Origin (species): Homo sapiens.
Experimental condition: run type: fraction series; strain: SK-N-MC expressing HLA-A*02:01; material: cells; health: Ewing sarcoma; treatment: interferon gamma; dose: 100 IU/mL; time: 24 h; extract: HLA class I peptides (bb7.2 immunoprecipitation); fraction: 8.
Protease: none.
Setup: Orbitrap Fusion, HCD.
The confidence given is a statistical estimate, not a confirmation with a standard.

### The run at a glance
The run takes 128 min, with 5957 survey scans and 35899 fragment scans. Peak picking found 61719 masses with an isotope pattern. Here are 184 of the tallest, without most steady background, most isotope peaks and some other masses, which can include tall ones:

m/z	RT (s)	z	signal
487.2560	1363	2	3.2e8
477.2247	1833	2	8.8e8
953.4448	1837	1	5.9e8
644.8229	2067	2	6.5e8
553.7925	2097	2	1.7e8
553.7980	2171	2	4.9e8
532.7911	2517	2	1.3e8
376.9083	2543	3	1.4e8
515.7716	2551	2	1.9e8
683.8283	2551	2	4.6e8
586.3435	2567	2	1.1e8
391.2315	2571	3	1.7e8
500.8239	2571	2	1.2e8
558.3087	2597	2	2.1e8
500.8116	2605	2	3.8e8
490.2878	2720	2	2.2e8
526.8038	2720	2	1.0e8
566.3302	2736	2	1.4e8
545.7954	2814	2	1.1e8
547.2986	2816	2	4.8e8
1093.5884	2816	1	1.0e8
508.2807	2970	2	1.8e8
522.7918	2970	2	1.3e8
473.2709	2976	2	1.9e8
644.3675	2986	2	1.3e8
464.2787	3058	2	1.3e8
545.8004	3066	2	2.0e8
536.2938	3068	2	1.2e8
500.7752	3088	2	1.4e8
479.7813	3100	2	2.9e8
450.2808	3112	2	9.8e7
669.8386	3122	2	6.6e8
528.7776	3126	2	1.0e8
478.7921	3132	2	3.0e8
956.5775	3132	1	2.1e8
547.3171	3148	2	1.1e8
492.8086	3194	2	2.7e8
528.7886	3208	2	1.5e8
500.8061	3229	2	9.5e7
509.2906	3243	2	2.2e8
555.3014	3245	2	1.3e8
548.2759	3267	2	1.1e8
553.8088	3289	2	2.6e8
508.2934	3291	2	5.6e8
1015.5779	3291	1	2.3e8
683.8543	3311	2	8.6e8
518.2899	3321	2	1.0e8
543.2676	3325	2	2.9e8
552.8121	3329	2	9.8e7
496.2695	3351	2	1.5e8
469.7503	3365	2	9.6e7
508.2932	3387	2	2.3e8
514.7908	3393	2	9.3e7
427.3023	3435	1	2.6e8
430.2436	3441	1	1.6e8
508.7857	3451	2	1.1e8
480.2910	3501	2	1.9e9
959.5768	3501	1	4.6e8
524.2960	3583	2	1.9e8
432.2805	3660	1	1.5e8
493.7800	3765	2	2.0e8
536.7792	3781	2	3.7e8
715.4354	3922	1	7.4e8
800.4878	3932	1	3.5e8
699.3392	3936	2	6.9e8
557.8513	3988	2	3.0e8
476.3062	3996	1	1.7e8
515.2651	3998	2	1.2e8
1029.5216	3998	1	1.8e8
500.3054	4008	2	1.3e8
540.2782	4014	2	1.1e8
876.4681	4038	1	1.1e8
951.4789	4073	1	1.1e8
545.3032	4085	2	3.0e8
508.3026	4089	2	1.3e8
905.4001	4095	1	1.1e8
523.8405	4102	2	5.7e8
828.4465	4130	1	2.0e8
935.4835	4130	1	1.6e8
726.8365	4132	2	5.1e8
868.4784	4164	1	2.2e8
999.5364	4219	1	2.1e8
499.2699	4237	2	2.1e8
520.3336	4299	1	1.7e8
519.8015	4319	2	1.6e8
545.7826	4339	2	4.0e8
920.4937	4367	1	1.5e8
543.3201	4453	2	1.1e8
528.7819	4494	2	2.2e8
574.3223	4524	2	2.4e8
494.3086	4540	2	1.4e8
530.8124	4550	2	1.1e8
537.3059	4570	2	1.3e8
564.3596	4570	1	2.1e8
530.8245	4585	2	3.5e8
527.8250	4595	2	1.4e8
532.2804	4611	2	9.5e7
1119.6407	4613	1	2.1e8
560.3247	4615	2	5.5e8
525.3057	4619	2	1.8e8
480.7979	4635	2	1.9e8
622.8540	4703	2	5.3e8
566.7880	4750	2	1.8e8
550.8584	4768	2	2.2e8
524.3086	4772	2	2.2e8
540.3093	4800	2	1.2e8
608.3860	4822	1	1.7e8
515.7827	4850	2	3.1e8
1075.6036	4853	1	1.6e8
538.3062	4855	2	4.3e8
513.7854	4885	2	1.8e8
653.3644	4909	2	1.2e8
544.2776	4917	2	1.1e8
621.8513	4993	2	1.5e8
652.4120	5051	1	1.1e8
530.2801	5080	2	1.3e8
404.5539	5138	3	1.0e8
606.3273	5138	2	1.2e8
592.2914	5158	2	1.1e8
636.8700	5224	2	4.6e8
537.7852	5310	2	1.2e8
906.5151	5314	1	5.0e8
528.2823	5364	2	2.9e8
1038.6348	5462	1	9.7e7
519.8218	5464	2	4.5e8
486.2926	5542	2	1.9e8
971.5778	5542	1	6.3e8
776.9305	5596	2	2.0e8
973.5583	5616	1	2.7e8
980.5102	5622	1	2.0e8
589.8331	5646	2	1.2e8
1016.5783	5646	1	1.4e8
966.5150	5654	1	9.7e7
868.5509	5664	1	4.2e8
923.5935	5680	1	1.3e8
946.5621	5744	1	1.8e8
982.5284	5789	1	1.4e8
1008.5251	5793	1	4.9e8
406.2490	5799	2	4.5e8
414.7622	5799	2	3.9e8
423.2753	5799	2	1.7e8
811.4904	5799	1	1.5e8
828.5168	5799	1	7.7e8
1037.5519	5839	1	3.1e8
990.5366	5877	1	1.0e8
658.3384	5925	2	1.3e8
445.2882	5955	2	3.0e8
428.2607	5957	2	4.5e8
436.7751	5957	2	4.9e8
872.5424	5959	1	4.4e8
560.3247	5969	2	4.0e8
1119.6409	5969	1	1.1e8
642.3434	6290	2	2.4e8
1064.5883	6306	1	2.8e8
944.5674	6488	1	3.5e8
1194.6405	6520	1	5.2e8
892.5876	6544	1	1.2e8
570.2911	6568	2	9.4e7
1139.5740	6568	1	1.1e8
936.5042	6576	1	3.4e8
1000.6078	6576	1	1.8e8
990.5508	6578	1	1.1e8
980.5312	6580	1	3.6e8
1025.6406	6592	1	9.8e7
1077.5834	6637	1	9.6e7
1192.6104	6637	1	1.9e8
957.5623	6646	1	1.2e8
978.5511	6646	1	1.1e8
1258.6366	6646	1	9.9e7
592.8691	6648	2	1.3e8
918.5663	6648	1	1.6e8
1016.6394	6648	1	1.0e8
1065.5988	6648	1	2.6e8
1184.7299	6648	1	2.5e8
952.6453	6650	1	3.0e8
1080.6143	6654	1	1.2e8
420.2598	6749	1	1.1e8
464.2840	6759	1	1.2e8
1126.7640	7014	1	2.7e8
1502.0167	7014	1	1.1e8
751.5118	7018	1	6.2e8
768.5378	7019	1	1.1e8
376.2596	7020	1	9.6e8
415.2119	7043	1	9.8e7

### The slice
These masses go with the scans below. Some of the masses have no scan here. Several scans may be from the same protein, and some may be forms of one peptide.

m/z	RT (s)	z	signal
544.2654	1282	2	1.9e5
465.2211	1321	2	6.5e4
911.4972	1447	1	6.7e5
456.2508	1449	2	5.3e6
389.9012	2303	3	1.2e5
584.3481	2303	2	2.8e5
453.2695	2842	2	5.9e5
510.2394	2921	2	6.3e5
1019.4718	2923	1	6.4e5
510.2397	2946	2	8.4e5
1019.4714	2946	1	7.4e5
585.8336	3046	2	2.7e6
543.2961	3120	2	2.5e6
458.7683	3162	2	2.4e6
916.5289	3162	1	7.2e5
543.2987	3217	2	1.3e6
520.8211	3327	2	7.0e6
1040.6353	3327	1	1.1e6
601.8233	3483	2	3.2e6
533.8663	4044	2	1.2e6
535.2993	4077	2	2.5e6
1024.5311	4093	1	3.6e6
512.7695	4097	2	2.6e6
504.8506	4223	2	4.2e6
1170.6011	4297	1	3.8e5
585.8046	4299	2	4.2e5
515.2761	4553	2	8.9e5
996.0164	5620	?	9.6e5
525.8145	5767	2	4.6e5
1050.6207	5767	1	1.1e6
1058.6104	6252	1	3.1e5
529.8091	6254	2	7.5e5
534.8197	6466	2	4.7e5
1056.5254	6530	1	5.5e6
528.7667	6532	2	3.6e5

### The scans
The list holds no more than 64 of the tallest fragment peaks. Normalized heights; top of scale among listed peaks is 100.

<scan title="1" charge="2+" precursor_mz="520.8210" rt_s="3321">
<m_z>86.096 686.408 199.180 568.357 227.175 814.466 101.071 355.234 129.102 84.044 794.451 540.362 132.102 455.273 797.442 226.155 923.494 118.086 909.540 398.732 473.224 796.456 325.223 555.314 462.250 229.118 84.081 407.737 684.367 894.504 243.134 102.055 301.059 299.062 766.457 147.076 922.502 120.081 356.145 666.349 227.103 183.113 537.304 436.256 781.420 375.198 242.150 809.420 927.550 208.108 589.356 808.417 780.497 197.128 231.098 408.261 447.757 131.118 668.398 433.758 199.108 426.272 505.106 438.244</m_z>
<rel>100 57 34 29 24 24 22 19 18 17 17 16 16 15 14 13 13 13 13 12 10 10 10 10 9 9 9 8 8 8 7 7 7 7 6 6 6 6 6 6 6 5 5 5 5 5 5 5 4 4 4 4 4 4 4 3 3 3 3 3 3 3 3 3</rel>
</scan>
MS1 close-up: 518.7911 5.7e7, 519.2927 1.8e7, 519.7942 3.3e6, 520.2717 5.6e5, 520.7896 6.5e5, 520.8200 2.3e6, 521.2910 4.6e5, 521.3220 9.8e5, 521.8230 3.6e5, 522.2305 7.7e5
Identified fragments: y1 = 132.102, y5 = 589.356, y6 = 686.408, y7 = 814.466, y7²⁺ = 407.737, y8 = 927.550, b2 = 227.175, b3 = 355.234, b7 = 780.497, b8 = 909.540, b8²⁺ = 455.273, y2-H2O = 243.134, y6-H2O = 668.398, y7-H2O = 796.456, y7-NH3 = 797.442, y7-H2O²⁺ = 398.732, a2 = 199.180, internal PK = 226.155, internal TE = 231.098, internal LQ = 242.150, internal PKV = 325.223, internal PKVT = 426.272, internal PKVTE = 555.314, imm(E-H2O) = 84.044, imm(K-NH3) = 84.081, imm(L/I) = 86.096, imm(Q) = 101.071, imm(E) = 102.055
Peptide: ILQPKVTEI
Certainty: 98%
Competing matches: none
From: TBC1 domain family member 22A (TBC1D22A, Q8WUA7)

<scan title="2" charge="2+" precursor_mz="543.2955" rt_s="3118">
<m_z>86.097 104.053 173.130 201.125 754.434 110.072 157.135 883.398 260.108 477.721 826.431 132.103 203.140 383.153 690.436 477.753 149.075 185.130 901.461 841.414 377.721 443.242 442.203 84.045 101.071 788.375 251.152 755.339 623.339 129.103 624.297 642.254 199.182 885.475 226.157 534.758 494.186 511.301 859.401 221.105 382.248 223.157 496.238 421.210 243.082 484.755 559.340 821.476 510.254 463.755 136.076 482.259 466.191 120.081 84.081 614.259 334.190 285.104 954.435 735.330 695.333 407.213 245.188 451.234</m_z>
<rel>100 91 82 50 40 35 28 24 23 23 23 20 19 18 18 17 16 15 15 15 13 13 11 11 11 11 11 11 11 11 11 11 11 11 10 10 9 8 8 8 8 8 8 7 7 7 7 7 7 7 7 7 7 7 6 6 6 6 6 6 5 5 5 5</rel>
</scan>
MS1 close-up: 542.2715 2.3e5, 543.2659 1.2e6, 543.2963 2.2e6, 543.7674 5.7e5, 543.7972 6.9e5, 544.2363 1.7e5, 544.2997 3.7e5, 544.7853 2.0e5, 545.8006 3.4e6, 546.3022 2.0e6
Identified fragments: y1 = 132.103, y2 = 245.188, y3 = 382.248, y6 = 754.434, y6²⁺ = 377.721, y7 = 885.475, y7²⁺ = 443.242, b2 = 201.125, b7 = 841.414, b7²⁺ = 421.210, b8²⁺ = 477.753, y6-CH4SO = 690.436, y7-CH4SO = 821.476, a2 = 173.130, parent-CH4SO²⁺ = 511.301, internal HL-CO = 223.157, internal PK = 226.157, internal HL = 251.152, internal M[Oxidation]H = 285.104, internal PKM[Oxidation]H = 510.254, internal PKM[Oxidation]HL = 623.339, imm(K-NH3) = 84.081, imm(L/I) = 86.097, imm(M) = 104.053, imm(H) = 110.072
Peptide: SLMPKM[Oxidation]HLL
Certainty: 99%
Competing matches: none
From: Transmembrane protein 59 (TMEM59, Q9BXS4)

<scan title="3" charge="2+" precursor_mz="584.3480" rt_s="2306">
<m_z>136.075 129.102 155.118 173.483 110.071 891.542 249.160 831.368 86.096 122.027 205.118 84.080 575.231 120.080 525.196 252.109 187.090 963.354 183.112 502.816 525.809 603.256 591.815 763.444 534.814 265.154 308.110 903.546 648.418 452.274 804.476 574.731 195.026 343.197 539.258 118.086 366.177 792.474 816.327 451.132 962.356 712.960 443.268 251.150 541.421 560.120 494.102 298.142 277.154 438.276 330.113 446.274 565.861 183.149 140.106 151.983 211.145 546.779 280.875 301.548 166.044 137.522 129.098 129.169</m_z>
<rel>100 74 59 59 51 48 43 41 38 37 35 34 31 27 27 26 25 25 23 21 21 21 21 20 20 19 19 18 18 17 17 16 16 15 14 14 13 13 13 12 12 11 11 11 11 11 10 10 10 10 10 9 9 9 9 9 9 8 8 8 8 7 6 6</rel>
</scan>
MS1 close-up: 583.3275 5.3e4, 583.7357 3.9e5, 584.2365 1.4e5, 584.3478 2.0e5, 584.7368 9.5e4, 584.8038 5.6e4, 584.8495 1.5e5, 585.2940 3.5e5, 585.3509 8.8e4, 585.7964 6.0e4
Identified fragments: y1 = 118.086, y2 = 265.154, y5 = 648.418, y6 = 763.444, y7 = 891.542, y7²⁺ = 446.274, y8²⁺ = 502.816, b2 = 277.154, b6 = 804.476, b7 = 903.546, b7²⁺ = 452.274, b8²⁺ = 525.809, b7-H2O²⁺ = 443.268, a2 = 249.160, imm(K-NH3) = 84.080, imm(L/I) = 86.096, imm(F) = 120.080, imm(Y) = 136.075
Peptide: YLKDRKVFV
Certainty: 99%
Competing matches: none
From: Beta-arrestin-2 (ARRB2, P32121)

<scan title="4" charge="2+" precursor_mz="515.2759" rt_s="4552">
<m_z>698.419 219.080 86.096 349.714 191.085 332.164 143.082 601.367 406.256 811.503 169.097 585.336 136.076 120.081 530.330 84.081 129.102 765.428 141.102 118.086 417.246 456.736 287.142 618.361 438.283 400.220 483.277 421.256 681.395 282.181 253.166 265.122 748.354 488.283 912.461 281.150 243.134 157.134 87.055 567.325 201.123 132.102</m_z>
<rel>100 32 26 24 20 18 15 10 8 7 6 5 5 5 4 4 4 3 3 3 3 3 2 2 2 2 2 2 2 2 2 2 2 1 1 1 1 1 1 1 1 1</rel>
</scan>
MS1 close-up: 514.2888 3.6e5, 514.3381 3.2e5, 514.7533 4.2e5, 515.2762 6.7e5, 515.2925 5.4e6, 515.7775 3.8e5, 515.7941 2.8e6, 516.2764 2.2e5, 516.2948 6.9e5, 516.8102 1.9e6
Identified fragments: y1 = 118.086, y2 = 265.122, b6 = 618.361, b7 = 765.428, b8 = 912.461, b8²⁺ = 456.736, y2-CH4SO = 201.123, b3-NH3 = 282.181, parent-CH4SO²⁺ = 483.277, imm(K-NH3) = 84.081, imm(L/I) = 86.096, imm(F) = 120.081
Peptide: KLGTAFFM[Oxidation]V
Certainty: 90%
Competing matches: none
From: Proton-coupled zinc antiporter SLC30A5 (SLC30A5, Q8TAD4)
Probably co-isolated: SMIPALREL (2+), giving y1 = 132.102, b2 = 219.080, b3 = 332.164, y3 = 417.246, y4 = 530.330, y5 = 601.367, y6 = 698.419, y7 = 811.503

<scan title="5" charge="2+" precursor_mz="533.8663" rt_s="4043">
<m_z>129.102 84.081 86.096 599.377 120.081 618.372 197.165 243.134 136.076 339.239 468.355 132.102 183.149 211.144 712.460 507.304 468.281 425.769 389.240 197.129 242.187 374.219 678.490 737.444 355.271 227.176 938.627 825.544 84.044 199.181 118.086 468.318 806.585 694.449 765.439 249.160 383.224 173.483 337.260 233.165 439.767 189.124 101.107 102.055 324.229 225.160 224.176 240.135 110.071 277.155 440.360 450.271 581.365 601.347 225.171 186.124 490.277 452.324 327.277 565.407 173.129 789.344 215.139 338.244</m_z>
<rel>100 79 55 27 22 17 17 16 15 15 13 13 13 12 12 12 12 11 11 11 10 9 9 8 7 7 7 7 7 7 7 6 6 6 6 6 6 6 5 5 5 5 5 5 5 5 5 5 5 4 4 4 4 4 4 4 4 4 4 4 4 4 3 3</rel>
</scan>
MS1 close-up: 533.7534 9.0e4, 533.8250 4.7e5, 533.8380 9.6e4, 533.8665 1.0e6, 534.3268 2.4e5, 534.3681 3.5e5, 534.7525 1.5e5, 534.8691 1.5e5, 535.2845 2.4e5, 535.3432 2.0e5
Identified fragments: y1 = 132.102, y3 = 389.240, y5 = 599.377, y6 = 712.460, y7 = 825.544, y8 = 938.627, b2 = 242.187, b3 = 355.271, b4 = 468.355, b5 = 565.407, b6 = 678.490, b7 = 806.585, b8²⁺ = 468.318, y2-H2O = 243.134, y5-H2O = 581.365, y6-H2O = 694.449, b2-H2O = 224.176, b2-NH3 = 225.160, b3-H2O = 337.260, b3-NH3 = 338.244, a1 = 101.107, a3 = 327.277, a4 = 440.360, internal ILP = 324.229, internal PLK = 339.239, internal LPLK = 452.324, internal PLKE = 468.281, imm(E-H2O) = 84.044, imm(K-NH3) = 84.081, imm(L/I) = 86.096, imm(E) = 102.055
Peptide: KLILPLKEI
Certainty: 99%
Competing matches: none
From: Small subunit processome component 20 homolog (UTP20, O75691)

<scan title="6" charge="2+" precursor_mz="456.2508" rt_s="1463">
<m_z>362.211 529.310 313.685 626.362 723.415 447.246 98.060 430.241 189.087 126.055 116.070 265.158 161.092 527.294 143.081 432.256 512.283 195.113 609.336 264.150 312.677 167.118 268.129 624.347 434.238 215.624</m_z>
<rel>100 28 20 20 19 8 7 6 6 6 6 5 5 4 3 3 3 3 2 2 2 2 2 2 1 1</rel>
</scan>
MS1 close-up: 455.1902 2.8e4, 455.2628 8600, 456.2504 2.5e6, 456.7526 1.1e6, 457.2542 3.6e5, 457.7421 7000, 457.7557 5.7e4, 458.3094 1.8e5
Identified fragments: y4 = 432.256, y5 = 529.310, y5²⁺ = 265.158, y6 = 626.362, y6²⁺ = 313.685, y7 = 723.415, y7²⁺ = 362.211, b2 = 189.087, y5-NH3 = 512.283, y6-NH3 = 609.336, b3-H2O = 268.129, a2 = 161.092, parent-H2O²⁺ = 447.246, internal PP-CO = 167.118, internal PP = 195.113
Peptide: STPPPGTRV
Certainty: 99%
Competing matches: none
From: Cellular tumor antigen p53 (TP53, P04637)

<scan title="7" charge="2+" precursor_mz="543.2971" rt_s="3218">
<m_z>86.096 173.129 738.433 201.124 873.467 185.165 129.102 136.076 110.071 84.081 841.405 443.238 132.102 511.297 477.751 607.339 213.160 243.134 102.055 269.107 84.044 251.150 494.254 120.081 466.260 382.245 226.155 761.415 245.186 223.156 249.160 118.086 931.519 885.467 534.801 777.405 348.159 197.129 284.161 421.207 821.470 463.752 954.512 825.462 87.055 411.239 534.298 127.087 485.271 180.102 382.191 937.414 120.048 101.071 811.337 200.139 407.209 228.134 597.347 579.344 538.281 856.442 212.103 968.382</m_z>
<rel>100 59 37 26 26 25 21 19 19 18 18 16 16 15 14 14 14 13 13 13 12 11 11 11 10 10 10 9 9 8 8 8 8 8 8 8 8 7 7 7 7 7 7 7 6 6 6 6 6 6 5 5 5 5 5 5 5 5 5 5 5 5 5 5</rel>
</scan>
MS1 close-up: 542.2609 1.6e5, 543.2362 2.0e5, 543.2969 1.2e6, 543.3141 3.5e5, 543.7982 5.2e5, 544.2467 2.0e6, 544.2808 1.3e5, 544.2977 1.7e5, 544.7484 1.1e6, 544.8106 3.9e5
Same precursor as scan 2, but 2 min later. A modification may sit on another residue here, which would move the fragments between the two sites. Shared peaks include scan 2's b7, b7²⁺, b8²⁺, y1, y2, y3, y7 and y7²⁺.
Identified fragments: y1 = 132.102, y2 = 245.186, y3 = 382.245, y6 = 738.433, y7 = 885.467, y7²⁺ = 443.238, b2 = 201.124, b3 = 348.159, b7 = 841.405, b7²⁺ = 421.207, b8²⁺ = 477.751, y7-CH4SO = 821.470, y7-CH4SO²⁺ = 411.239, b3-CH4SO = 284.161, b7-CH4SO = 777.405, a2 = 173.129, parent-CH4SO²⁺ = 511.297, internal HL-CO = 223.156, internal PK = 226.155, internal HL = 251.150, internal MH = 269.107, internal MHL = 382.191, internal PKMH = 494.254, internal PKMHL = 607.339, imm(K-NH3) = 84.081, imm(L/I) = 86.096, imm(H) = 110.071
Peptide: SLM[Oxidation]PKMHLL
Certainty: 99%
Competing matches: none
From: Transmembrane protein 59 (TMEM59, Q9BXS4)

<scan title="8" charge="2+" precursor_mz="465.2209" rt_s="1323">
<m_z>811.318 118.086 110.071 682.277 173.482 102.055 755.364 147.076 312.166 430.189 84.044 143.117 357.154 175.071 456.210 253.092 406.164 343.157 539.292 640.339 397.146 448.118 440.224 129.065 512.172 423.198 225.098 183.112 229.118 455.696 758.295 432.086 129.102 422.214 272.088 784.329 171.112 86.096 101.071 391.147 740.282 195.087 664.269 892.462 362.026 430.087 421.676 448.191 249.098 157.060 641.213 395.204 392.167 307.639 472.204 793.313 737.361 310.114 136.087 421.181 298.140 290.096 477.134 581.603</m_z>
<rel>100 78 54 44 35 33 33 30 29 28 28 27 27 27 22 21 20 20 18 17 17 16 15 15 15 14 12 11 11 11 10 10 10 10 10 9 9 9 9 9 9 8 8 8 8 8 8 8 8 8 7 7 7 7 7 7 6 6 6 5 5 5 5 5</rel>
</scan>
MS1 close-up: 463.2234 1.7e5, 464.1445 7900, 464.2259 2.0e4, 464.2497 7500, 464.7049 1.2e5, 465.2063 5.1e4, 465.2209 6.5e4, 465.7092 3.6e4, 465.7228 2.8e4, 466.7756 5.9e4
Identified fragments: y1 = 118.086, y3 = 312.166, y4 = 440.224, y5 = 539.292, y6 = 640.339, y7 = 755.364, b2 = 175.071, b3 = 290.096, b4 = 391.147, y4-H2O = 422.214, y4-NH3 = 423.198, y7-H2O = 737.361, b2-H2O = 157.060, b3-H2O = 272.088, b5-H2O = 472.204, a2 = 147.076, parent-H2O²⁺ = 456.210, imm(Q-NH3) = 84.044, imm(Q) = 101.071, imm(H) = 110.071
Peptide: SSDTVQHGV
Certainty: 99%
Competing matches: none
From: COMM domain-containing protein 2 (COMMD2, Q86X83)

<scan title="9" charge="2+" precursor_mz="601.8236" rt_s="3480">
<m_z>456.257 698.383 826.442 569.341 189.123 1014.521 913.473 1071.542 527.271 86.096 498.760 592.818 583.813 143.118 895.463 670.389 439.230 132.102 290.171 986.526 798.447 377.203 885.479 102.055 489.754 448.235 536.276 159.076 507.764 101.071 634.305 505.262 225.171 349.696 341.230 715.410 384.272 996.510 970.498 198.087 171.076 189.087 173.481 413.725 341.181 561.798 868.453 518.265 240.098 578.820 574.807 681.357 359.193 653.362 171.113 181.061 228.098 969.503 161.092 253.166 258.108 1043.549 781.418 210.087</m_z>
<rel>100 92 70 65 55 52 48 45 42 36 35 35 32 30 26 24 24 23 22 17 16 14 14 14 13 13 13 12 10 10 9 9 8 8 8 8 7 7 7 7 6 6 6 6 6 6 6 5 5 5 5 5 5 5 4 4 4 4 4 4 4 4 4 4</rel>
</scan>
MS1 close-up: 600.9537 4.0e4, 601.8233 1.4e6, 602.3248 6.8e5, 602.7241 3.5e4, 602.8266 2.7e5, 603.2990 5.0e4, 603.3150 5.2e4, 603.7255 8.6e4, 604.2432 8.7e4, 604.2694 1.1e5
Identified fragments: y1 = 132.102, y2 = 189.123, y3 = 290.171, y4 = 377.203, y5 = 505.262, y6 = 634.305, b3 = 341.230, b4 = 456.257, b5 = 569.341, b6 = 698.383, b6²⁺ = 349.696, b7 = 826.442, b7²⁺ = 413.725, b8 = 913.473, b9 = 1014.521, b9²⁺ = 507.764, b10 = 1071.542, b10²⁺ = 536.276, y2-H2O = 171.113, y4-H2O = 359.193, b2-NH3 = 253.166, b4-NH3 = 439.230, b6-NH3 = 681.357, b6-NH3²⁺ = 341.181, b8-H2O = 895.463, b8-H2O²⁺ = 448.235, b9-H2O = 996.510, b9-H2O²⁺ = 498.760, b10-H2O²⁺ = 527.271, a6 = 670.389, a7 = 798.447, a8 = 885.479, a9 = 986.526, a10 = 1043.549, parent-H2O²⁺ = 592.818, internal TG = 159.076, internal ST-CO = 161.092, internal ST-H2O = 171.076, internal ST = 189.087, internal EQ-H2O = 240.098, internal EQ = 258.108, imm(L/I) = 86.096, imm(Q) = 101.071, imm(E) = 102.055
Peptide: RLADIEQSTGI
Certainty: 99%
Competing matches: none
From: Methionine synthase (MTR, Q99707)

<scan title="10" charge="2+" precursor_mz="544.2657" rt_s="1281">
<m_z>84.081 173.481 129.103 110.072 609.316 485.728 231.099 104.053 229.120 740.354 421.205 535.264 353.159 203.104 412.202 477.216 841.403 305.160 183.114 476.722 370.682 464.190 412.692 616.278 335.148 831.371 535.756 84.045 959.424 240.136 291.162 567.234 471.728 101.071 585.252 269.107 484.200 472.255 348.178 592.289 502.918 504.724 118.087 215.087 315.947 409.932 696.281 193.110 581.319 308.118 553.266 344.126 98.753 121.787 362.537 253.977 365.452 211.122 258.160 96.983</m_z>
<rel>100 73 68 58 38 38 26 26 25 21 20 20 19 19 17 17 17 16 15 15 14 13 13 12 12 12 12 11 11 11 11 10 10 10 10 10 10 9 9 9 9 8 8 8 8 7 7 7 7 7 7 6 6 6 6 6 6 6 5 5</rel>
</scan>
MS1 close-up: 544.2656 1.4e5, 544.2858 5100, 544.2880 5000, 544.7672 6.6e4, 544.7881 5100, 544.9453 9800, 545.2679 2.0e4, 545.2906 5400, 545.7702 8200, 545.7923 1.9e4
Identified fragments: y1 = 118.087, y3 = 348.178, y5 = 616.278, y7 = 831.371, y8 = 959.424, b4 = 472.255, b5 = 609.316, b5²⁺ = 305.160, b6 = 740.354, b6²⁺ = 370.682, b7 = 841.403, b7²⁺ = 421.205, b8²⁺ = 485.728, y2-H2O = 229.120, b2-NH3 = 240.136, b5-NH3 = 592.289, b7-H2O²⁺ = 412.202, b7-NH3²⁺ = 412.692, b8-H2O²⁺ = 476.722, b8-NH3²⁺ = 477.216, a5 = 581.319, parent-H2O²⁺ = 535.264, parent-NH3²⁺ = 535.756, internal TE-CO = 203.104, internal TE = 231.099, internal HM = 269.107, internal SQH-H2O = 335.148, internal SQH = 353.159, internal SQHM = 484.200, imm(E-H2O) = 84.045, imm(K-NH3) = 84.081, imm(Q) = 101.071, imm(M) = 104.053, imm(H) = 110.072
Peptide: KQSQHMTEV
Certainty: 99%
Competing matches: none
From: Cellular tumor antigen p53 (TP53, P04637)

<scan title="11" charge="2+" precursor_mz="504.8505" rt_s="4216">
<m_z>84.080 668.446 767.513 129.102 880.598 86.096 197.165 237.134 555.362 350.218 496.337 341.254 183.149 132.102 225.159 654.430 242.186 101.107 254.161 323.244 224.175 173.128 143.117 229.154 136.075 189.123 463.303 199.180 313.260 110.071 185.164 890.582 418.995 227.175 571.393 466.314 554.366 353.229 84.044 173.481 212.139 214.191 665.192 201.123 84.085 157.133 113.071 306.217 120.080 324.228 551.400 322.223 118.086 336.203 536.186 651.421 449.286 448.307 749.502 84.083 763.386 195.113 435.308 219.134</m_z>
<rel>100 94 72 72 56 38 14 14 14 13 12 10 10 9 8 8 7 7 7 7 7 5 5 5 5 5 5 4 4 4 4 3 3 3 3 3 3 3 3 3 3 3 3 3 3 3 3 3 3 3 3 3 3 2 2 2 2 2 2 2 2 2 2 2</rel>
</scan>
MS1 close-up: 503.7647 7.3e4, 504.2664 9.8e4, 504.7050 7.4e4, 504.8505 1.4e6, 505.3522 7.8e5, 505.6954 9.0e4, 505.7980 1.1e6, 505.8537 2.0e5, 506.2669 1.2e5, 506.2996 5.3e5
Identified fragments: y1 = 132.102, y2 = 189.123, y5 = 571.393, y6 = 668.446, y7 = 767.513, y8 = 880.598, b2 = 242.186, b3 = 341.254, y5-NH3 = 554.366, y6-NH3 = 651.421, b2-H2O = 224.175, b2-NH3 = 225.159, b3-H2O = 323.244, b3-NH3 = 324.228, a1 = 101.107, a2 = 214.191, a3 = 313.260, parent-NH3²⁺ = 496.337, internal LL-CO = 199.180, internal LL = 227.175, internal PR = 254.161, internal VPR = 353.229, internal LVPR = 466.314, imm(K-NH3) = 84.080, imm(L/I) = 86.096
Peptide: KLVPRLLGI
Certainty: 98%
Competing matches: none
From: Talin-1 (TLN1, Q9Y490) (or a close relative)

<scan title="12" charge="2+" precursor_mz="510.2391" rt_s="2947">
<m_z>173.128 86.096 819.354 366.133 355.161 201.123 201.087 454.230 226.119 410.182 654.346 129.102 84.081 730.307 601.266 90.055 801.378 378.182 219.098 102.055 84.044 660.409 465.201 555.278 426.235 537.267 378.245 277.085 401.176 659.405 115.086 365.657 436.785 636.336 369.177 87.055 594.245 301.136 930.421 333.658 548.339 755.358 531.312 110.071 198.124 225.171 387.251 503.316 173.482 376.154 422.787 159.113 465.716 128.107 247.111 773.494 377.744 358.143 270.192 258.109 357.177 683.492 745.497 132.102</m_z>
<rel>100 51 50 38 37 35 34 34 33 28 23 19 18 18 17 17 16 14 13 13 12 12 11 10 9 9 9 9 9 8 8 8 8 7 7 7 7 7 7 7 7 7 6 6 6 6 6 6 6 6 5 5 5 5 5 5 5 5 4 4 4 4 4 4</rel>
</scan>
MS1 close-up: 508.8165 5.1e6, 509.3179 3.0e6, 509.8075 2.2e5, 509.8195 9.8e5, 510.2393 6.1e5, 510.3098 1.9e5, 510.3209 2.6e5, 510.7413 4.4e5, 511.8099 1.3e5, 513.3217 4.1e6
Identified fragments: y1 = 90.055, y2 = 219.098, y3 = 366.133, y4 = 465.201, y5 = 594.245, y7 = 819.354, b2 = 201.123, b4 = 426.235, b5 = 555.278, b6 = 654.346, b7 = 801.378, b8 = 930.421, y2-H2O = 201.087, y7-CH4SO = 755.358, b5-H2O = 537.267, b6-H2O = 636.336, a2 = 173.128, internal PQ-CO = 198.124, internal PQ = 226.119, internal VM[Oxidation] = 247.111, internal QE = 258.109, internal M[Oxidation]E = 277.085, internal PQE = 355.161, internal QEV = 357.177, internal EVM[Oxidation]-H2O = 358.143, internal EVM[Oxidation] = 376.154, internal PQEV = 454.230, internal PQEVM[Oxidation] = 601.266, internal PQEVM[Oxidation]E = 730.307, imm(E-H2O) = 84.044, imm(L/I) = 86.096, imm(E) = 102.055
Peptide: SLPQEVM[Oxidation]EA
Certainty: 99%
Competing matches: none
From: Small subunit processome component 20 homolog (UTP20, O75691)

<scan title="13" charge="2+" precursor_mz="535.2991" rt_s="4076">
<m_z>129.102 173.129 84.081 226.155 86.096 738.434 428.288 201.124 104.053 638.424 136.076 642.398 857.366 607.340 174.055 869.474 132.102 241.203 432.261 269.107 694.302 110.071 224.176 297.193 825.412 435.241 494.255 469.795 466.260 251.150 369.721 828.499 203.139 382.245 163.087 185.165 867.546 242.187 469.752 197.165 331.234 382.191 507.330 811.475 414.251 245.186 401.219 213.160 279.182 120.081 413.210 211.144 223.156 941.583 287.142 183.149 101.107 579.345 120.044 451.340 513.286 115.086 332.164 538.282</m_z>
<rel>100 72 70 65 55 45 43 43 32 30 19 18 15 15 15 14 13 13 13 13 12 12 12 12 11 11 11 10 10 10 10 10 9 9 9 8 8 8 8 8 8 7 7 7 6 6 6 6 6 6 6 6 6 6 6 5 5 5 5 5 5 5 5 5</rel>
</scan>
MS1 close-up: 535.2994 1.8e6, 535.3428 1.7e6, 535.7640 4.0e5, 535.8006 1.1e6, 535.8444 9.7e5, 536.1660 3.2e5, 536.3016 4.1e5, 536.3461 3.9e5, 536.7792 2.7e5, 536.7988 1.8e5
Against scan 2, this peptide measures about 15.99 Da lighter. Shared peaks include scan 2's b2, y1, y2 and y3. Shifted by that mass, divided by the ion's charge: that scan's b7 to 825.412, b7²⁺ to 413.210, b8²⁺ to 469.752, y6 to 738.434, y6²⁺ to 369.721.
Identified fragments: y1 = 132.102, y2 = 245.186, y3 = 382.245, y4 = 513.286, y6 = 738.434, y6²⁺ = 369.721, y7 = 869.474, y7²⁺ = 435.241, b2 = 201.124, b3 = 332.164, b7 = 825.412, b7²⁺ = 413.210, b8²⁺ = 469.752, a2 = 173.129, internal MHL = 382.191, internal PKMH = 494.255, internal PKMHL = 607.340, imm(K-NH3) = 84.081, imm(L/I) = 86.096, imm(K) = 101.107, imm(M) = 104.053, imm(H) = 110.071
Peptide: SLMPKMHLL
Certainty: 99%
Competing matches: none
From: Transmembrane protein 59 (TMEM59, Q9BXS4)

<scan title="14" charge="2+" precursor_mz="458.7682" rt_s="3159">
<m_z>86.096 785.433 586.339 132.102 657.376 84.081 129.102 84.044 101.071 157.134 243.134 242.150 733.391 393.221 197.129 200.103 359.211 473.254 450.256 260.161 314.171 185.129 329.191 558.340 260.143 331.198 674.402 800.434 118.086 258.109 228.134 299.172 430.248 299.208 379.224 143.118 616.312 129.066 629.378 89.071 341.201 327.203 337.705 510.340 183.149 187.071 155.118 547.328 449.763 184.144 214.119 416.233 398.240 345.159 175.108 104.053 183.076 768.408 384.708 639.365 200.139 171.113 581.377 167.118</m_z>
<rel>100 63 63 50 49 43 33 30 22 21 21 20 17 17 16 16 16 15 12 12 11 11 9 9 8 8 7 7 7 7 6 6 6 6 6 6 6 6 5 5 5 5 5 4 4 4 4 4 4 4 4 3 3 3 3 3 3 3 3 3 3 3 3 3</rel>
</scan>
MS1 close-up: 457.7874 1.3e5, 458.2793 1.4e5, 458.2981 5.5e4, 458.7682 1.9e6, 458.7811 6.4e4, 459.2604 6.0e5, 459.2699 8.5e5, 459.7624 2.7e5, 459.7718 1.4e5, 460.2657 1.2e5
Identified fragments: y1 = 132.102, y2 = 260.161, y3 = 331.198, b2 = 260.143, b3 = 359.211, b4 = 416.233, b5 = 473.254, b6 = 586.339, b7 = 657.376, b7²⁺ = 329.191, b8 = 785.433, b8²⁺ = 393.221, y2-NH3 = 243.134, y3-NH3 = 314.171, b3-H2O = 341.201, b7-H2O = 639.365, b8-NH3 = 768.408, b8-NH3²⁺ = 384.708, a6 = 558.340, a7 = 629.378, parent-H2O²⁺ = 449.763, parent-NH3²⁺ = 450.256, internal GI-CO = 143.118, internal GI = 171.113, internal AQ = 200.103, internal VGG = 214.119, internal GGI = 228.134, internal GGIA = 299.172, internal VGGI = 327.203, internal MVGG = 345.159, imm(Q-NH3) = 84.044, imm(K-NH3) = 84.081, imm(L/I) = 86.096, imm(Q) = 101.071, imm(M) = 104.053
Peptide: KMVGGIAQI
Certainty: 99%
Competing matches: none
From: Talin-1 (TLN1, Q9Y490)
Probably co-isolated: ALGEAMKVV (2+), giving y1 = 118.086, b2 = 185.129, b3 = 242.150, y5 = 547.328, y7 = 733.391, b8 = 800.434

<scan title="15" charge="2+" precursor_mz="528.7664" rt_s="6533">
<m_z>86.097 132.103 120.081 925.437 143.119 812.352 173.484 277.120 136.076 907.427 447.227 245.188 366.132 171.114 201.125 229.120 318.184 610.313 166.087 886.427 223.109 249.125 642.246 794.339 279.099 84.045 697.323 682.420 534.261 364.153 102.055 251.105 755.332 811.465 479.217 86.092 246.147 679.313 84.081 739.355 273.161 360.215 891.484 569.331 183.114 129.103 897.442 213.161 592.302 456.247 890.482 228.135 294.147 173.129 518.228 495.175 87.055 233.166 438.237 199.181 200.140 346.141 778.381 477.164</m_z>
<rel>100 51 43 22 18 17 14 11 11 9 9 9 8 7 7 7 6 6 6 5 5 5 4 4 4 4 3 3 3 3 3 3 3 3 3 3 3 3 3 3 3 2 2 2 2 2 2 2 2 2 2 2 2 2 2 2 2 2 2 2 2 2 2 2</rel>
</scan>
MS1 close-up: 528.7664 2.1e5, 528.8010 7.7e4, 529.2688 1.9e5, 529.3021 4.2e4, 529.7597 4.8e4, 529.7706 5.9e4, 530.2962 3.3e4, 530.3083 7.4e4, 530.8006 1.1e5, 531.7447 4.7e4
Identified fragments: y1 = 132.103, y2 = 245.188, y3 = 360.215, y5 = 610.313, y6 = 739.355, y7 = 886.427, b2 = 171.114, b3 = 318.184, b4 = 447.227, b5 = 534.261, b6 = 697.323, b7 = 812.352, b8 = 925.437, y5-H2O = 592.302, b6-H2O = 679.313, b7-H2O = 794.339, b8-H2O = 907.427, a2 = 143.119, a8 = 897.442, internal DL-CO = 201.125, internal SY-CO = 223.109, internal DL = 229.120, internal FE-CO = 249.125, internal SY = 251.105, internal FE = 277.120, internal YD = 279.099, internal FES-H2O = 346.141, internal FES = 364.153, internal SYD = 366.132, internal SYDL = 479.217, internal ESYD = 495.175, imm(E-H2O) = 84.045, imm(L/I) = 86.097, imm(E) = 102.055, imm(F) = 120.081, imm(Y) = 136.076
Peptide: GLFESYDLL
Certainty: 99%
Competing matches: none
From: Proton-coupled zinc antiporter SLC30A5 (SLC30A5, Q8TAD4)

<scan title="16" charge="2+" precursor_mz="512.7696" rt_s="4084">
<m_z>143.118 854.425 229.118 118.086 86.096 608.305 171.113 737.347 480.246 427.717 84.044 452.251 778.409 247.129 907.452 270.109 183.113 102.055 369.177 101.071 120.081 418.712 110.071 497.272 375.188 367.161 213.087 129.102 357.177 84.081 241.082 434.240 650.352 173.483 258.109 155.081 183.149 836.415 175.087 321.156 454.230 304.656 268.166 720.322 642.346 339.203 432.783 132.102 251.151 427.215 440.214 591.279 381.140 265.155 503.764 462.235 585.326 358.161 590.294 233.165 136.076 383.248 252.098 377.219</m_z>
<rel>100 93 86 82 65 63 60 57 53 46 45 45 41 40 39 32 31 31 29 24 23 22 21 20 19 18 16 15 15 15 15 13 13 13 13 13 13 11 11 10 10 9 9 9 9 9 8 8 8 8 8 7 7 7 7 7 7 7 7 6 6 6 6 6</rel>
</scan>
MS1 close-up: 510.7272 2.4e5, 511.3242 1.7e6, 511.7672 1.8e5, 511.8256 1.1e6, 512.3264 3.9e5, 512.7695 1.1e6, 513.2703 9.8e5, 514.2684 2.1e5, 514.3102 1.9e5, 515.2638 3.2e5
Identified fragments: y1 = 118.086, y2 = 247.129, y3 = 375.188, y5 = 585.326, y6 = 642.346, y8 = 854.425, b2 = 171.113, b3 = 268.166, b5 = 440.214, b7 = 650.352, b8 = 778.409, b9 = 907.452, y2-H2O = 229.118, y3-H2O = 357.177, y3-NH3 = 358.161, y8-H2O = 836.415, a2 = 143.118, parent-H2O²⁺ = 503.764, internal GP = 155.081, internal PD = 213.087, internal QE = 258.109, internal PDG = 270.109, internal PLQ = 339.203, internal PDGP = 367.161, internal VPDG = 369.177, internal PDGPL = 480.246, internal PDGPLQ = 608.305, imm(E-H2O) = 84.044, imm(L/I) = 86.096, imm(Q) = 101.071, imm(E) = 102.055
Peptide: AVPDGPLQEV
Certainty: 99%
Competing matches: none
From: Small subunit processome component 20 homolog (UTP20, O75691)

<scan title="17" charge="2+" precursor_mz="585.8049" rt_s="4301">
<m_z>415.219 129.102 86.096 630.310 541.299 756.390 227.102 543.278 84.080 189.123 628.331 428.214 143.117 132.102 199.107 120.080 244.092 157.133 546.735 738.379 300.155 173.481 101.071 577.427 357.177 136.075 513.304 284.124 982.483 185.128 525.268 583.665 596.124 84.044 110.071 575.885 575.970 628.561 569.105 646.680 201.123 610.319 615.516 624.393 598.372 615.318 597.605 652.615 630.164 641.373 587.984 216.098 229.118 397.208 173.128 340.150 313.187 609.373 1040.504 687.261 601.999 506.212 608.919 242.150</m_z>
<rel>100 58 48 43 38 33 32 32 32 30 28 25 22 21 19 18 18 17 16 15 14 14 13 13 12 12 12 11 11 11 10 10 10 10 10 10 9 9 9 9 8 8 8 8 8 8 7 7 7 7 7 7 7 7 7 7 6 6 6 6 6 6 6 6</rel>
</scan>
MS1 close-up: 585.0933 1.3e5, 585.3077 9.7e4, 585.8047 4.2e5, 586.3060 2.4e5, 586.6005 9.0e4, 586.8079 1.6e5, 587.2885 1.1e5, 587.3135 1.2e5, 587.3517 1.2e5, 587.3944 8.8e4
Identified fragments: y1 = 132.102, y2 = 189.123, y4 = 415.219, y5 = 543.278, y6 = 630.310, b2 = 185.128, b3 = 313.187, b4 = 428.214, b5 = 541.299, b6 = 628.331, b7 = 756.390, b9 = 982.483, y3-H2O = 300.155, y4-H2O = 397.208, y5-H2O = 525.268, b6-H2O = 610.319, b7-H2O = 738.379, a2 = 157.133, a5 = 513.304, internal LS-CO = 173.128, internal PE-CO = 199.107, internal LS = 201.123, internal SQ = 216.098, internal PE = 227.102, internal DL = 229.118, internal LQ = 242.150, internal QD = 244.092, internal PEG = 284.124, internal LQD = 357.177, imm(E-H2O) = 84.044, imm(L/I) = 86.096, imm(Q) = 101.071
Peptide: ALQDLSQPEGL
Certainty: 99%
Competing matches: none
From: Methionine synthase (MTR, Q99707)

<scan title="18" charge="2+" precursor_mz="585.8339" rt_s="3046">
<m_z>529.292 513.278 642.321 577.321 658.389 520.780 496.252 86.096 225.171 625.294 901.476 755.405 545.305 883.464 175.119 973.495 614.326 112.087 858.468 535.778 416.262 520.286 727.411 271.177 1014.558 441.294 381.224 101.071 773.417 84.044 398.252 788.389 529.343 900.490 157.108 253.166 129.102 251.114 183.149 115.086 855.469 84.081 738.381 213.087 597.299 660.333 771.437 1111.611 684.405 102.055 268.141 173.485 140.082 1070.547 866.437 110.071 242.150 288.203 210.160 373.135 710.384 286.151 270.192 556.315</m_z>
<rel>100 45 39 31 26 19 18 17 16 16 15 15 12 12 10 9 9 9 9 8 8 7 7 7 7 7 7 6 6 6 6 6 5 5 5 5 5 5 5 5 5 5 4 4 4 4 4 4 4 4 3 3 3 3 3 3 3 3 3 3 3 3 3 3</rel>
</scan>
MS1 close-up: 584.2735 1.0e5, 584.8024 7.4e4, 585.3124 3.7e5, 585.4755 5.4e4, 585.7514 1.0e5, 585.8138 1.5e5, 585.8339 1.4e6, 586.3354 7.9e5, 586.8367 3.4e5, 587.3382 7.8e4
Identified fragments: y2 = 288.203, y3 = 416.262, y4 = 529.343, y5 = 658.389, y6 = 773.417, y7 = 901.476, y8 = 1014.558, b2 = 270.192, b3 = 398.252, b4 = 513.278, b5 = 642.321, b6 = 755.405, b7 = 883.464, b8²⁺ = 520.286, y2-NH3 = 271.177, b2-NH3 = 253.166, b3-NH3 = 381.224, b4-NH3 = 496.252, b5-NH3 = 625.294, b6-NH3 = 738.381, b7-NH3 = 866.437, a5 = 614.326, a6 = 727.411, a7 = 855.469, parent-NH3²⁺ = 577.321, internal LQ = 242.150, internal QDE = 373.135, imm(E-H2O) = 84.044, imm(L/I) = 86.096, imm(Q) = 101.071, imm(E) = 102.055, imm(R-NH3) = 112.087
Peptide: RLQDEIQRL
Certainty: 99%
Competing matches: none
From: Cingulin (CGN, Q9P2M7)

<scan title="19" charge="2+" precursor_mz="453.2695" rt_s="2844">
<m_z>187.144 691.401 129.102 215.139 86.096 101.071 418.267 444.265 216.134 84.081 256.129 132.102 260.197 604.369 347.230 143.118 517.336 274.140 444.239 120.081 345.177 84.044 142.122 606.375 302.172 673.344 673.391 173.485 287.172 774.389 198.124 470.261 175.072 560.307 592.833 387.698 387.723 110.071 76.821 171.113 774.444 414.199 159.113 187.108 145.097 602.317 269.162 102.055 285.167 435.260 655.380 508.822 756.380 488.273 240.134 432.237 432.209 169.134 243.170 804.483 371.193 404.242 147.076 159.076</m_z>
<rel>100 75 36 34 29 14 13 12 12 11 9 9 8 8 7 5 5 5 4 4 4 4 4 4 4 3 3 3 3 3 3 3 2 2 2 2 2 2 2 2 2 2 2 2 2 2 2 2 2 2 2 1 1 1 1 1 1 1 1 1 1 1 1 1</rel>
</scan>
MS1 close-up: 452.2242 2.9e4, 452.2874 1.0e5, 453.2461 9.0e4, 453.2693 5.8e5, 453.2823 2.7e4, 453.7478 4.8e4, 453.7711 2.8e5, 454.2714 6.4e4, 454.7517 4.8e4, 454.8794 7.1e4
Identified fragments: y1 = 132.102, y2 = 260.197, y3 = 347.230, y4 = 418.267, y5 = 517.336, y6 = 604.369, y7 = 691.401, y8 = 804.483, b2 = 215.139, b3 = 302.172, b5 = 488.273, b8 = 774.444, b8²⁺ = 387.723, y2-NH3 = 243.170, y7-H2O = 673.391, b4-H2O = 371.193, b5-H2O = 470.261, a2 = 187.144, parent-H2O²⁺ = 444.265, internal VA-CO = 143.118, internal SS-CO = 147.076, internal AS = 159.076, internal SV-CO = 159.113, internal VA = 171.113, internal SS = 175.072, internal SV = 187.108, internal SK-H2O = 198.124, internal SK = 216.134, internal SSV-H2O = 256.129, internal ASK-H2O = 269.162, internal SSV = 274.140, internal ASK = 287.172, internal SSVA = 345.177, imm(K-NH3) = 84.081, imm(L/I) = 86.096
Peptide: TLSSVASKL
Certainty: 99%
Competing matches: none
From: E3 ubiquitin-protein ligase UBR5 (UBR5, O95071)

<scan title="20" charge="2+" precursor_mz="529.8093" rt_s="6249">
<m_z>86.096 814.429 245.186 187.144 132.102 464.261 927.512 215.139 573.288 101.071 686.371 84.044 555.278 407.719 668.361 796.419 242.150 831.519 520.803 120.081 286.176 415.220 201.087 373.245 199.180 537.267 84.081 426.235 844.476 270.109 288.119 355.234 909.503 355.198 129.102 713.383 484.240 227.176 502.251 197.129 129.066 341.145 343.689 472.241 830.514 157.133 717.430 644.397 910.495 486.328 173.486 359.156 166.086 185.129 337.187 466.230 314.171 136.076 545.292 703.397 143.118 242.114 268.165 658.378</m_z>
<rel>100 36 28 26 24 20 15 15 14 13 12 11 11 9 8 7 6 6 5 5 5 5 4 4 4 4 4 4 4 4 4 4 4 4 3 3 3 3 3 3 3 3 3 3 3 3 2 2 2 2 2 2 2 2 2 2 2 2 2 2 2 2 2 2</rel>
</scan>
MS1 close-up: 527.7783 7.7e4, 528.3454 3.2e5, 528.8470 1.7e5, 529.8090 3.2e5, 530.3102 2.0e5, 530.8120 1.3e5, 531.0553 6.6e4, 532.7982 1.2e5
Identified fragments: y1 = 132.102, y2 = 245.186, y3 = 373.245, y4 = 486.328, y6 = 644.397, y8 = 844.476, b2 = 215.139, b3 = 286.176, b4 = 415.220, b5 = 502.251, b6 = 573.288, b7 = 686.371, b8 = 814.429, b9 = 927.512, y2-H2O = 227.176, y3-H2O = 355.234, b2-H2O = 197.129, b3-H2O = 268.165, b5-H2O = 484.240, b6-H2O = 555.278, b7-H2O = 668.361, b8-H2O = 796.419, b9-H2O = 909.503, b9-NH3 = 910.495, a2 = 187.144, a6 = 545.292, a7 = 658.378, parent-H2O²⁺ = 520.803, internal LA-CO = 157.133, internal LA = 185.129, internal AE = 201.087, internal LQ = 242.150, internal AES-H2O = 270.109, internal AES = 288.119, internal LAE = 314.171, internal AESA = 359.156, imm(E-H2O) = 84.044, imm(L/I) = 86.096, imm(Q) = 101.071
Peptide: TLAESALQLL
Certainty: 99%
Competing matches: none
From: Talin-1 (TLN1, Q9Y490)

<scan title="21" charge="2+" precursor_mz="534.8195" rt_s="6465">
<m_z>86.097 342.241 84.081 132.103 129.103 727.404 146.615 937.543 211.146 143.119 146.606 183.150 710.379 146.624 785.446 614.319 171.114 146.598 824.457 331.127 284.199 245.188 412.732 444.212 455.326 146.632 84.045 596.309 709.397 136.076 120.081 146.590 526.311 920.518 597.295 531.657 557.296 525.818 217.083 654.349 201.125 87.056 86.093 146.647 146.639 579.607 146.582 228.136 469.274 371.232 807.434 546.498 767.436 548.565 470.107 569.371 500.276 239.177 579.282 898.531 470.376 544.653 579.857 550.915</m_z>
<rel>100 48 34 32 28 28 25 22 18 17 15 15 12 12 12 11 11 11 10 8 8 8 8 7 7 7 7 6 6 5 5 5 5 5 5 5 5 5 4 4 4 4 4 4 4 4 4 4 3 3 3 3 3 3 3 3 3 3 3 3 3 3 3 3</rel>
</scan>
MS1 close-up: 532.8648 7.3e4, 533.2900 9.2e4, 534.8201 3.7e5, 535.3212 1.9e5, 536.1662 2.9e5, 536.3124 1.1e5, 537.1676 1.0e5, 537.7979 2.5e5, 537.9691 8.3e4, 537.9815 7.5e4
Identified fragments: y1 = 132.103, y2 = 245.188, y3 = 342.241, y4 = 455.326, y5 = 569.371, y7 = 785.446, y8 = 898.531, b2 = 171.114, b3 = 284.199, b4 = 371.232, b5 = 500.276, b6 = 614.319, b7 = 727.404, b8 = 824.457, b9 = 937.543, y7-H2O = 767.436, b6-H2O = 596.309, b6-NH3 = 597.295, b7-H2O = 709.397, b7-NH3 = 710.379, b8-NH3 = 807.434, b9-NH3 = 920.518, a2 = 143.119, parent-H2O²⁺ = 525.818, parent-NH3²⁺ = 526.311, internal LP-CO = 183.150, internal IS = 201.125, internal LP = 211.146, internal SE = 217.083, internal NL = 228.136, internal SEN = 331.127, internal ISEN = 444.212, imm(E-H2O) = 84.045, imm(L/I) = 86.097, imm(N) = 87.056
Peptide: GLISENLPLL
Certainty: 99%
Competing matches: none
From: Small subunit processome component 20 homolog (UTP20, O75691)

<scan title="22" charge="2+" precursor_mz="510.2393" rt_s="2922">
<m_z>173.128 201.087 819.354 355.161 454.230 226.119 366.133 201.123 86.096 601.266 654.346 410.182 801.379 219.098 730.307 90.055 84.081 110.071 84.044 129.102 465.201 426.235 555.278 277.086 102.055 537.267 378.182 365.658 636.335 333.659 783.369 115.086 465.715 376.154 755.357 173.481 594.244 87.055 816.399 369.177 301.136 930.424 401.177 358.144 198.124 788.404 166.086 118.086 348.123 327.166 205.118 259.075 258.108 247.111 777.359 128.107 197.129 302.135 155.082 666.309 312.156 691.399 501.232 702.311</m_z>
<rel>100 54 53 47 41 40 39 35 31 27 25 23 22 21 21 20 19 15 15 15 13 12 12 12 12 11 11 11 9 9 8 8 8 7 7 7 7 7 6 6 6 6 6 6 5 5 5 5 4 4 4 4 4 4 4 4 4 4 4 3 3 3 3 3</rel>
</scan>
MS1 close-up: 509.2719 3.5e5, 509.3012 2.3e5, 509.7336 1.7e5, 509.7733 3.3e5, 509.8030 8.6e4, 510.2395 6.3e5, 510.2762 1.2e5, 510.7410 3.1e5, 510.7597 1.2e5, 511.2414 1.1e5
Same precursor as scan 12 and at about the same time. Recurring here: scan 12's b7, b8, y1, y2, y3, y4, y5 and y7.
Identified fragments: y1 = 90.055, y2 = 219.098, y3 = 366.133, y4 = 465.201, y5 = 594.244, y7 = 819.354, b2 = 201.123, b4 = 426.235, b5 = 555.278, b6 = 654.346, b7 = 801.379, b8 = 930.424, y2-H2O = 201.087, y3-CH4SO = 302.135, y3-H2O = 348.123, y7-CH4SO = 755.357, b5-H2O = 537.267, b6-H2O = 636.335, b7-H2O = 783.369, a2 = 173.128, parent-H2O²⁺ = 501.232, internal PQ-CO = 198.124, internal PQ = 226.119, internal VM[Oxidation] = 247.111, internal QE = 258.108, internal M[Oxidation]E-H2O = 259.075, internal M[Oxidation]E = 277.086, internal PQE = 355.161, internal EVM[Oxidation]-H2O = 358.144, internal EVM[Oxidation] = 376.154, internal PQEV = 454.230, internal PQEVM[Oxidation] = 601.266, internal PQEVM[Oxidation]E = 730.307, imm(E-H2O) = 84.044, imm(L/I) = 86.096, imm(E) = 102.055
Peptide: SLPQEVM[Oxidation]EA
Certainty: 99%
Competing matches: none
From: Small subunit processome component 20 homolog (UTP20, O75691)

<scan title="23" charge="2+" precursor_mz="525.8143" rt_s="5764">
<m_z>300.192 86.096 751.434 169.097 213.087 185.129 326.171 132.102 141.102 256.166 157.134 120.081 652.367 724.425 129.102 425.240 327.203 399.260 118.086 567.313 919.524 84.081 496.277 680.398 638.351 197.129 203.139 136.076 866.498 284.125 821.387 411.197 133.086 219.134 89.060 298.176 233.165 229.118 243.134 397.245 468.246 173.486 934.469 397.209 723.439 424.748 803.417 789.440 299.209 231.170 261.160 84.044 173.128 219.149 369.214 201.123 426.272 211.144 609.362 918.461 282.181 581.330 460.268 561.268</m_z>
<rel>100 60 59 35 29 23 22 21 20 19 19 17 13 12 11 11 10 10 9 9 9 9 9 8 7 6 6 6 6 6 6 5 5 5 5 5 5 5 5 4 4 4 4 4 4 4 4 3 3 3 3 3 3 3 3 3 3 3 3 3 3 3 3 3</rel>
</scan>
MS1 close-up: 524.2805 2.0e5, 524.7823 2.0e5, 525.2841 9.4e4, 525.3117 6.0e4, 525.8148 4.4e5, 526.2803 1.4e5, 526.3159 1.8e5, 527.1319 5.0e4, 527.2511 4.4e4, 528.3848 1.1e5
Identified fragments: y1 = 132.102, y2 = 203.139, y3 = 300.192, y4 = 399.260, y7 = 724.425, y9 = 866.498, b2 = 185.129, b3 = 256.166, b4 = 327.203, b7 = 652.367, b8 = 751.434, b10 = 919.524, y3-H2O = 282.181, y6-H2O = 609.362, a2 = 157.134, a4 = 299.209, a8 = 723.439, internal AP-CO = 141.102, internal AP = 169.097, internal VP = 197.129, internal DI-CO = 201.123, internal PD = 213.087, internal DI = 229.118, internal APD = 284.125, internal PDI = 326.171, internal APDI = 397.209, internal PDIV = 425.240, imm(L/I) = 86.096
Peptide: ALAAPDIVPAL
Certainty: 99%
Competing matches: none
From: Caspase activity and apoptosis inhibitor 1 (CAAP1, Q9H8G2)

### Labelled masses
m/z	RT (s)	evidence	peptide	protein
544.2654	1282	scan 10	KQSQHMTEV	TP53
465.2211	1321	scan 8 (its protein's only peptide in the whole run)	SSDTVQHGV	COMMD2 (rests on one peptide)
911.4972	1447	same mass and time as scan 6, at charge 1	STPPPGTRV	TP53
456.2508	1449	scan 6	STPPPGTRV	TP53
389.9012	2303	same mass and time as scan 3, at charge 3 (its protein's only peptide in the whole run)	YLKDRKVFV	ARRB2 (rests on one peptide)
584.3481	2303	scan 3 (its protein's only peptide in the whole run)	YLKDRKVFV	ARRB2 (rests on one peptide)
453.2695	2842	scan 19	TLSSVASKL	UBR5
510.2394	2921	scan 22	SLPQEVM[Oxidation]EA	UTP20
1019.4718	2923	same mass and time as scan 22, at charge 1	SLPQEVM[Oxidation]EA	UTP20
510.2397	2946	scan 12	SLPQEVM[Oxidation]EA	UTP20
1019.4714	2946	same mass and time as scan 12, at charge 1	SLPQEVM[Oxidation]EA	UTP20
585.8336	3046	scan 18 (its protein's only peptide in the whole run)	RLQDEIQRL	CGN (rests on one peptide)
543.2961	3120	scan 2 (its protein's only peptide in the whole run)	SLMPKM[Oxidation]HLL	TMEM59 (rests on one peptide)
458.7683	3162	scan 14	KMVGGIAQI	TLN1
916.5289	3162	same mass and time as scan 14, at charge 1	KMVGGIAQI	TLN1
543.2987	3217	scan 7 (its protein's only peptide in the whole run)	SLM[Oxidation]PKMHLL	TMEM59 (rests on one peptide)
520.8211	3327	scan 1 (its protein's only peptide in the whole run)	ILQPKVTEI	TBC1D22A (rests on one peptide)
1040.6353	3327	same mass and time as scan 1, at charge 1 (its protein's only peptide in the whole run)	ILQPKVTEI	TBC1D22A (rests on one peptide)
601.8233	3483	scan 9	RLADIEQSTGI	MTR
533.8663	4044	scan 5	KLILPLKEI	UTP20
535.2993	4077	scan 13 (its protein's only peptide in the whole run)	SLMPKMHLL	TMEM59 (rests on one peptide)
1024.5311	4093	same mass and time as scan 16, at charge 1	AVPDGPLQEV	UTP20
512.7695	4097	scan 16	AVPDGPLQEV	UTP20
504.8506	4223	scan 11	KLVPRLLGI	TLN1 (or a close relative)
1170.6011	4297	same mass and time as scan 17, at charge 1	ALQDLSQPEGL	MTR
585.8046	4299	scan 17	ALQDLSQPEGL	MTR
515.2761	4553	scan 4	KLGTAFFM[Oxidation]V	SLC30A5
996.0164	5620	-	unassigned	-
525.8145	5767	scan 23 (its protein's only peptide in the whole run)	ALAAPDIVPAL	CAAP1 (rests on one peptide)
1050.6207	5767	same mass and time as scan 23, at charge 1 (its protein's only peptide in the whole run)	ALAAPDIVPAL	CAAP1 (rests on one peptide)
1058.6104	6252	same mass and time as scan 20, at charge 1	TLAESALQLL	TLN1
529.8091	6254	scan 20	TLAESALQLL	TLN1
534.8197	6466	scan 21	GLISENLPLL	UTP20
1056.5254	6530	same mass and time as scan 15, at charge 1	GLFESYDLL	SLC30A5
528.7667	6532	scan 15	GLFESYDLL	SLC30A5

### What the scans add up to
- Scans 4 and 15: 2 peptides of Proton-coupled zinc antiporter SLC30A5 (SLC30A5, Q8TAD4). These scans cover residues 46-54 and 67-75 of its 765 residues.
- Scans 5, 12, 16, 21 and 22: 4 peptides of Small subunit processome component 20 homolog (UTP20, O75691). These scans cover residues 710-719, 1833-1841, 1979-1987 and 2028-2037 of its 2785 residues.
- Scans 6 and 10: 2 peptides of Cellular tumor antigen p53 (TP53, P04637). These scans cover residues 149-157 and 164-172 of its 393 residues.
- Scans 9 and 17: 2 peptides of Methionine synthase (MTR, Q99707). These scans cover residues 4-14 and 1191-1201 of its 1265 residues.
- Scans 11, 14 and 20: 3 peptides of Talin-1 (TLN1, Q9Y490). These scans cover residues 324-332, 1767-1776 and 2493-2501 of its 2541 residues. 1 of the peptides could also come from a close relative.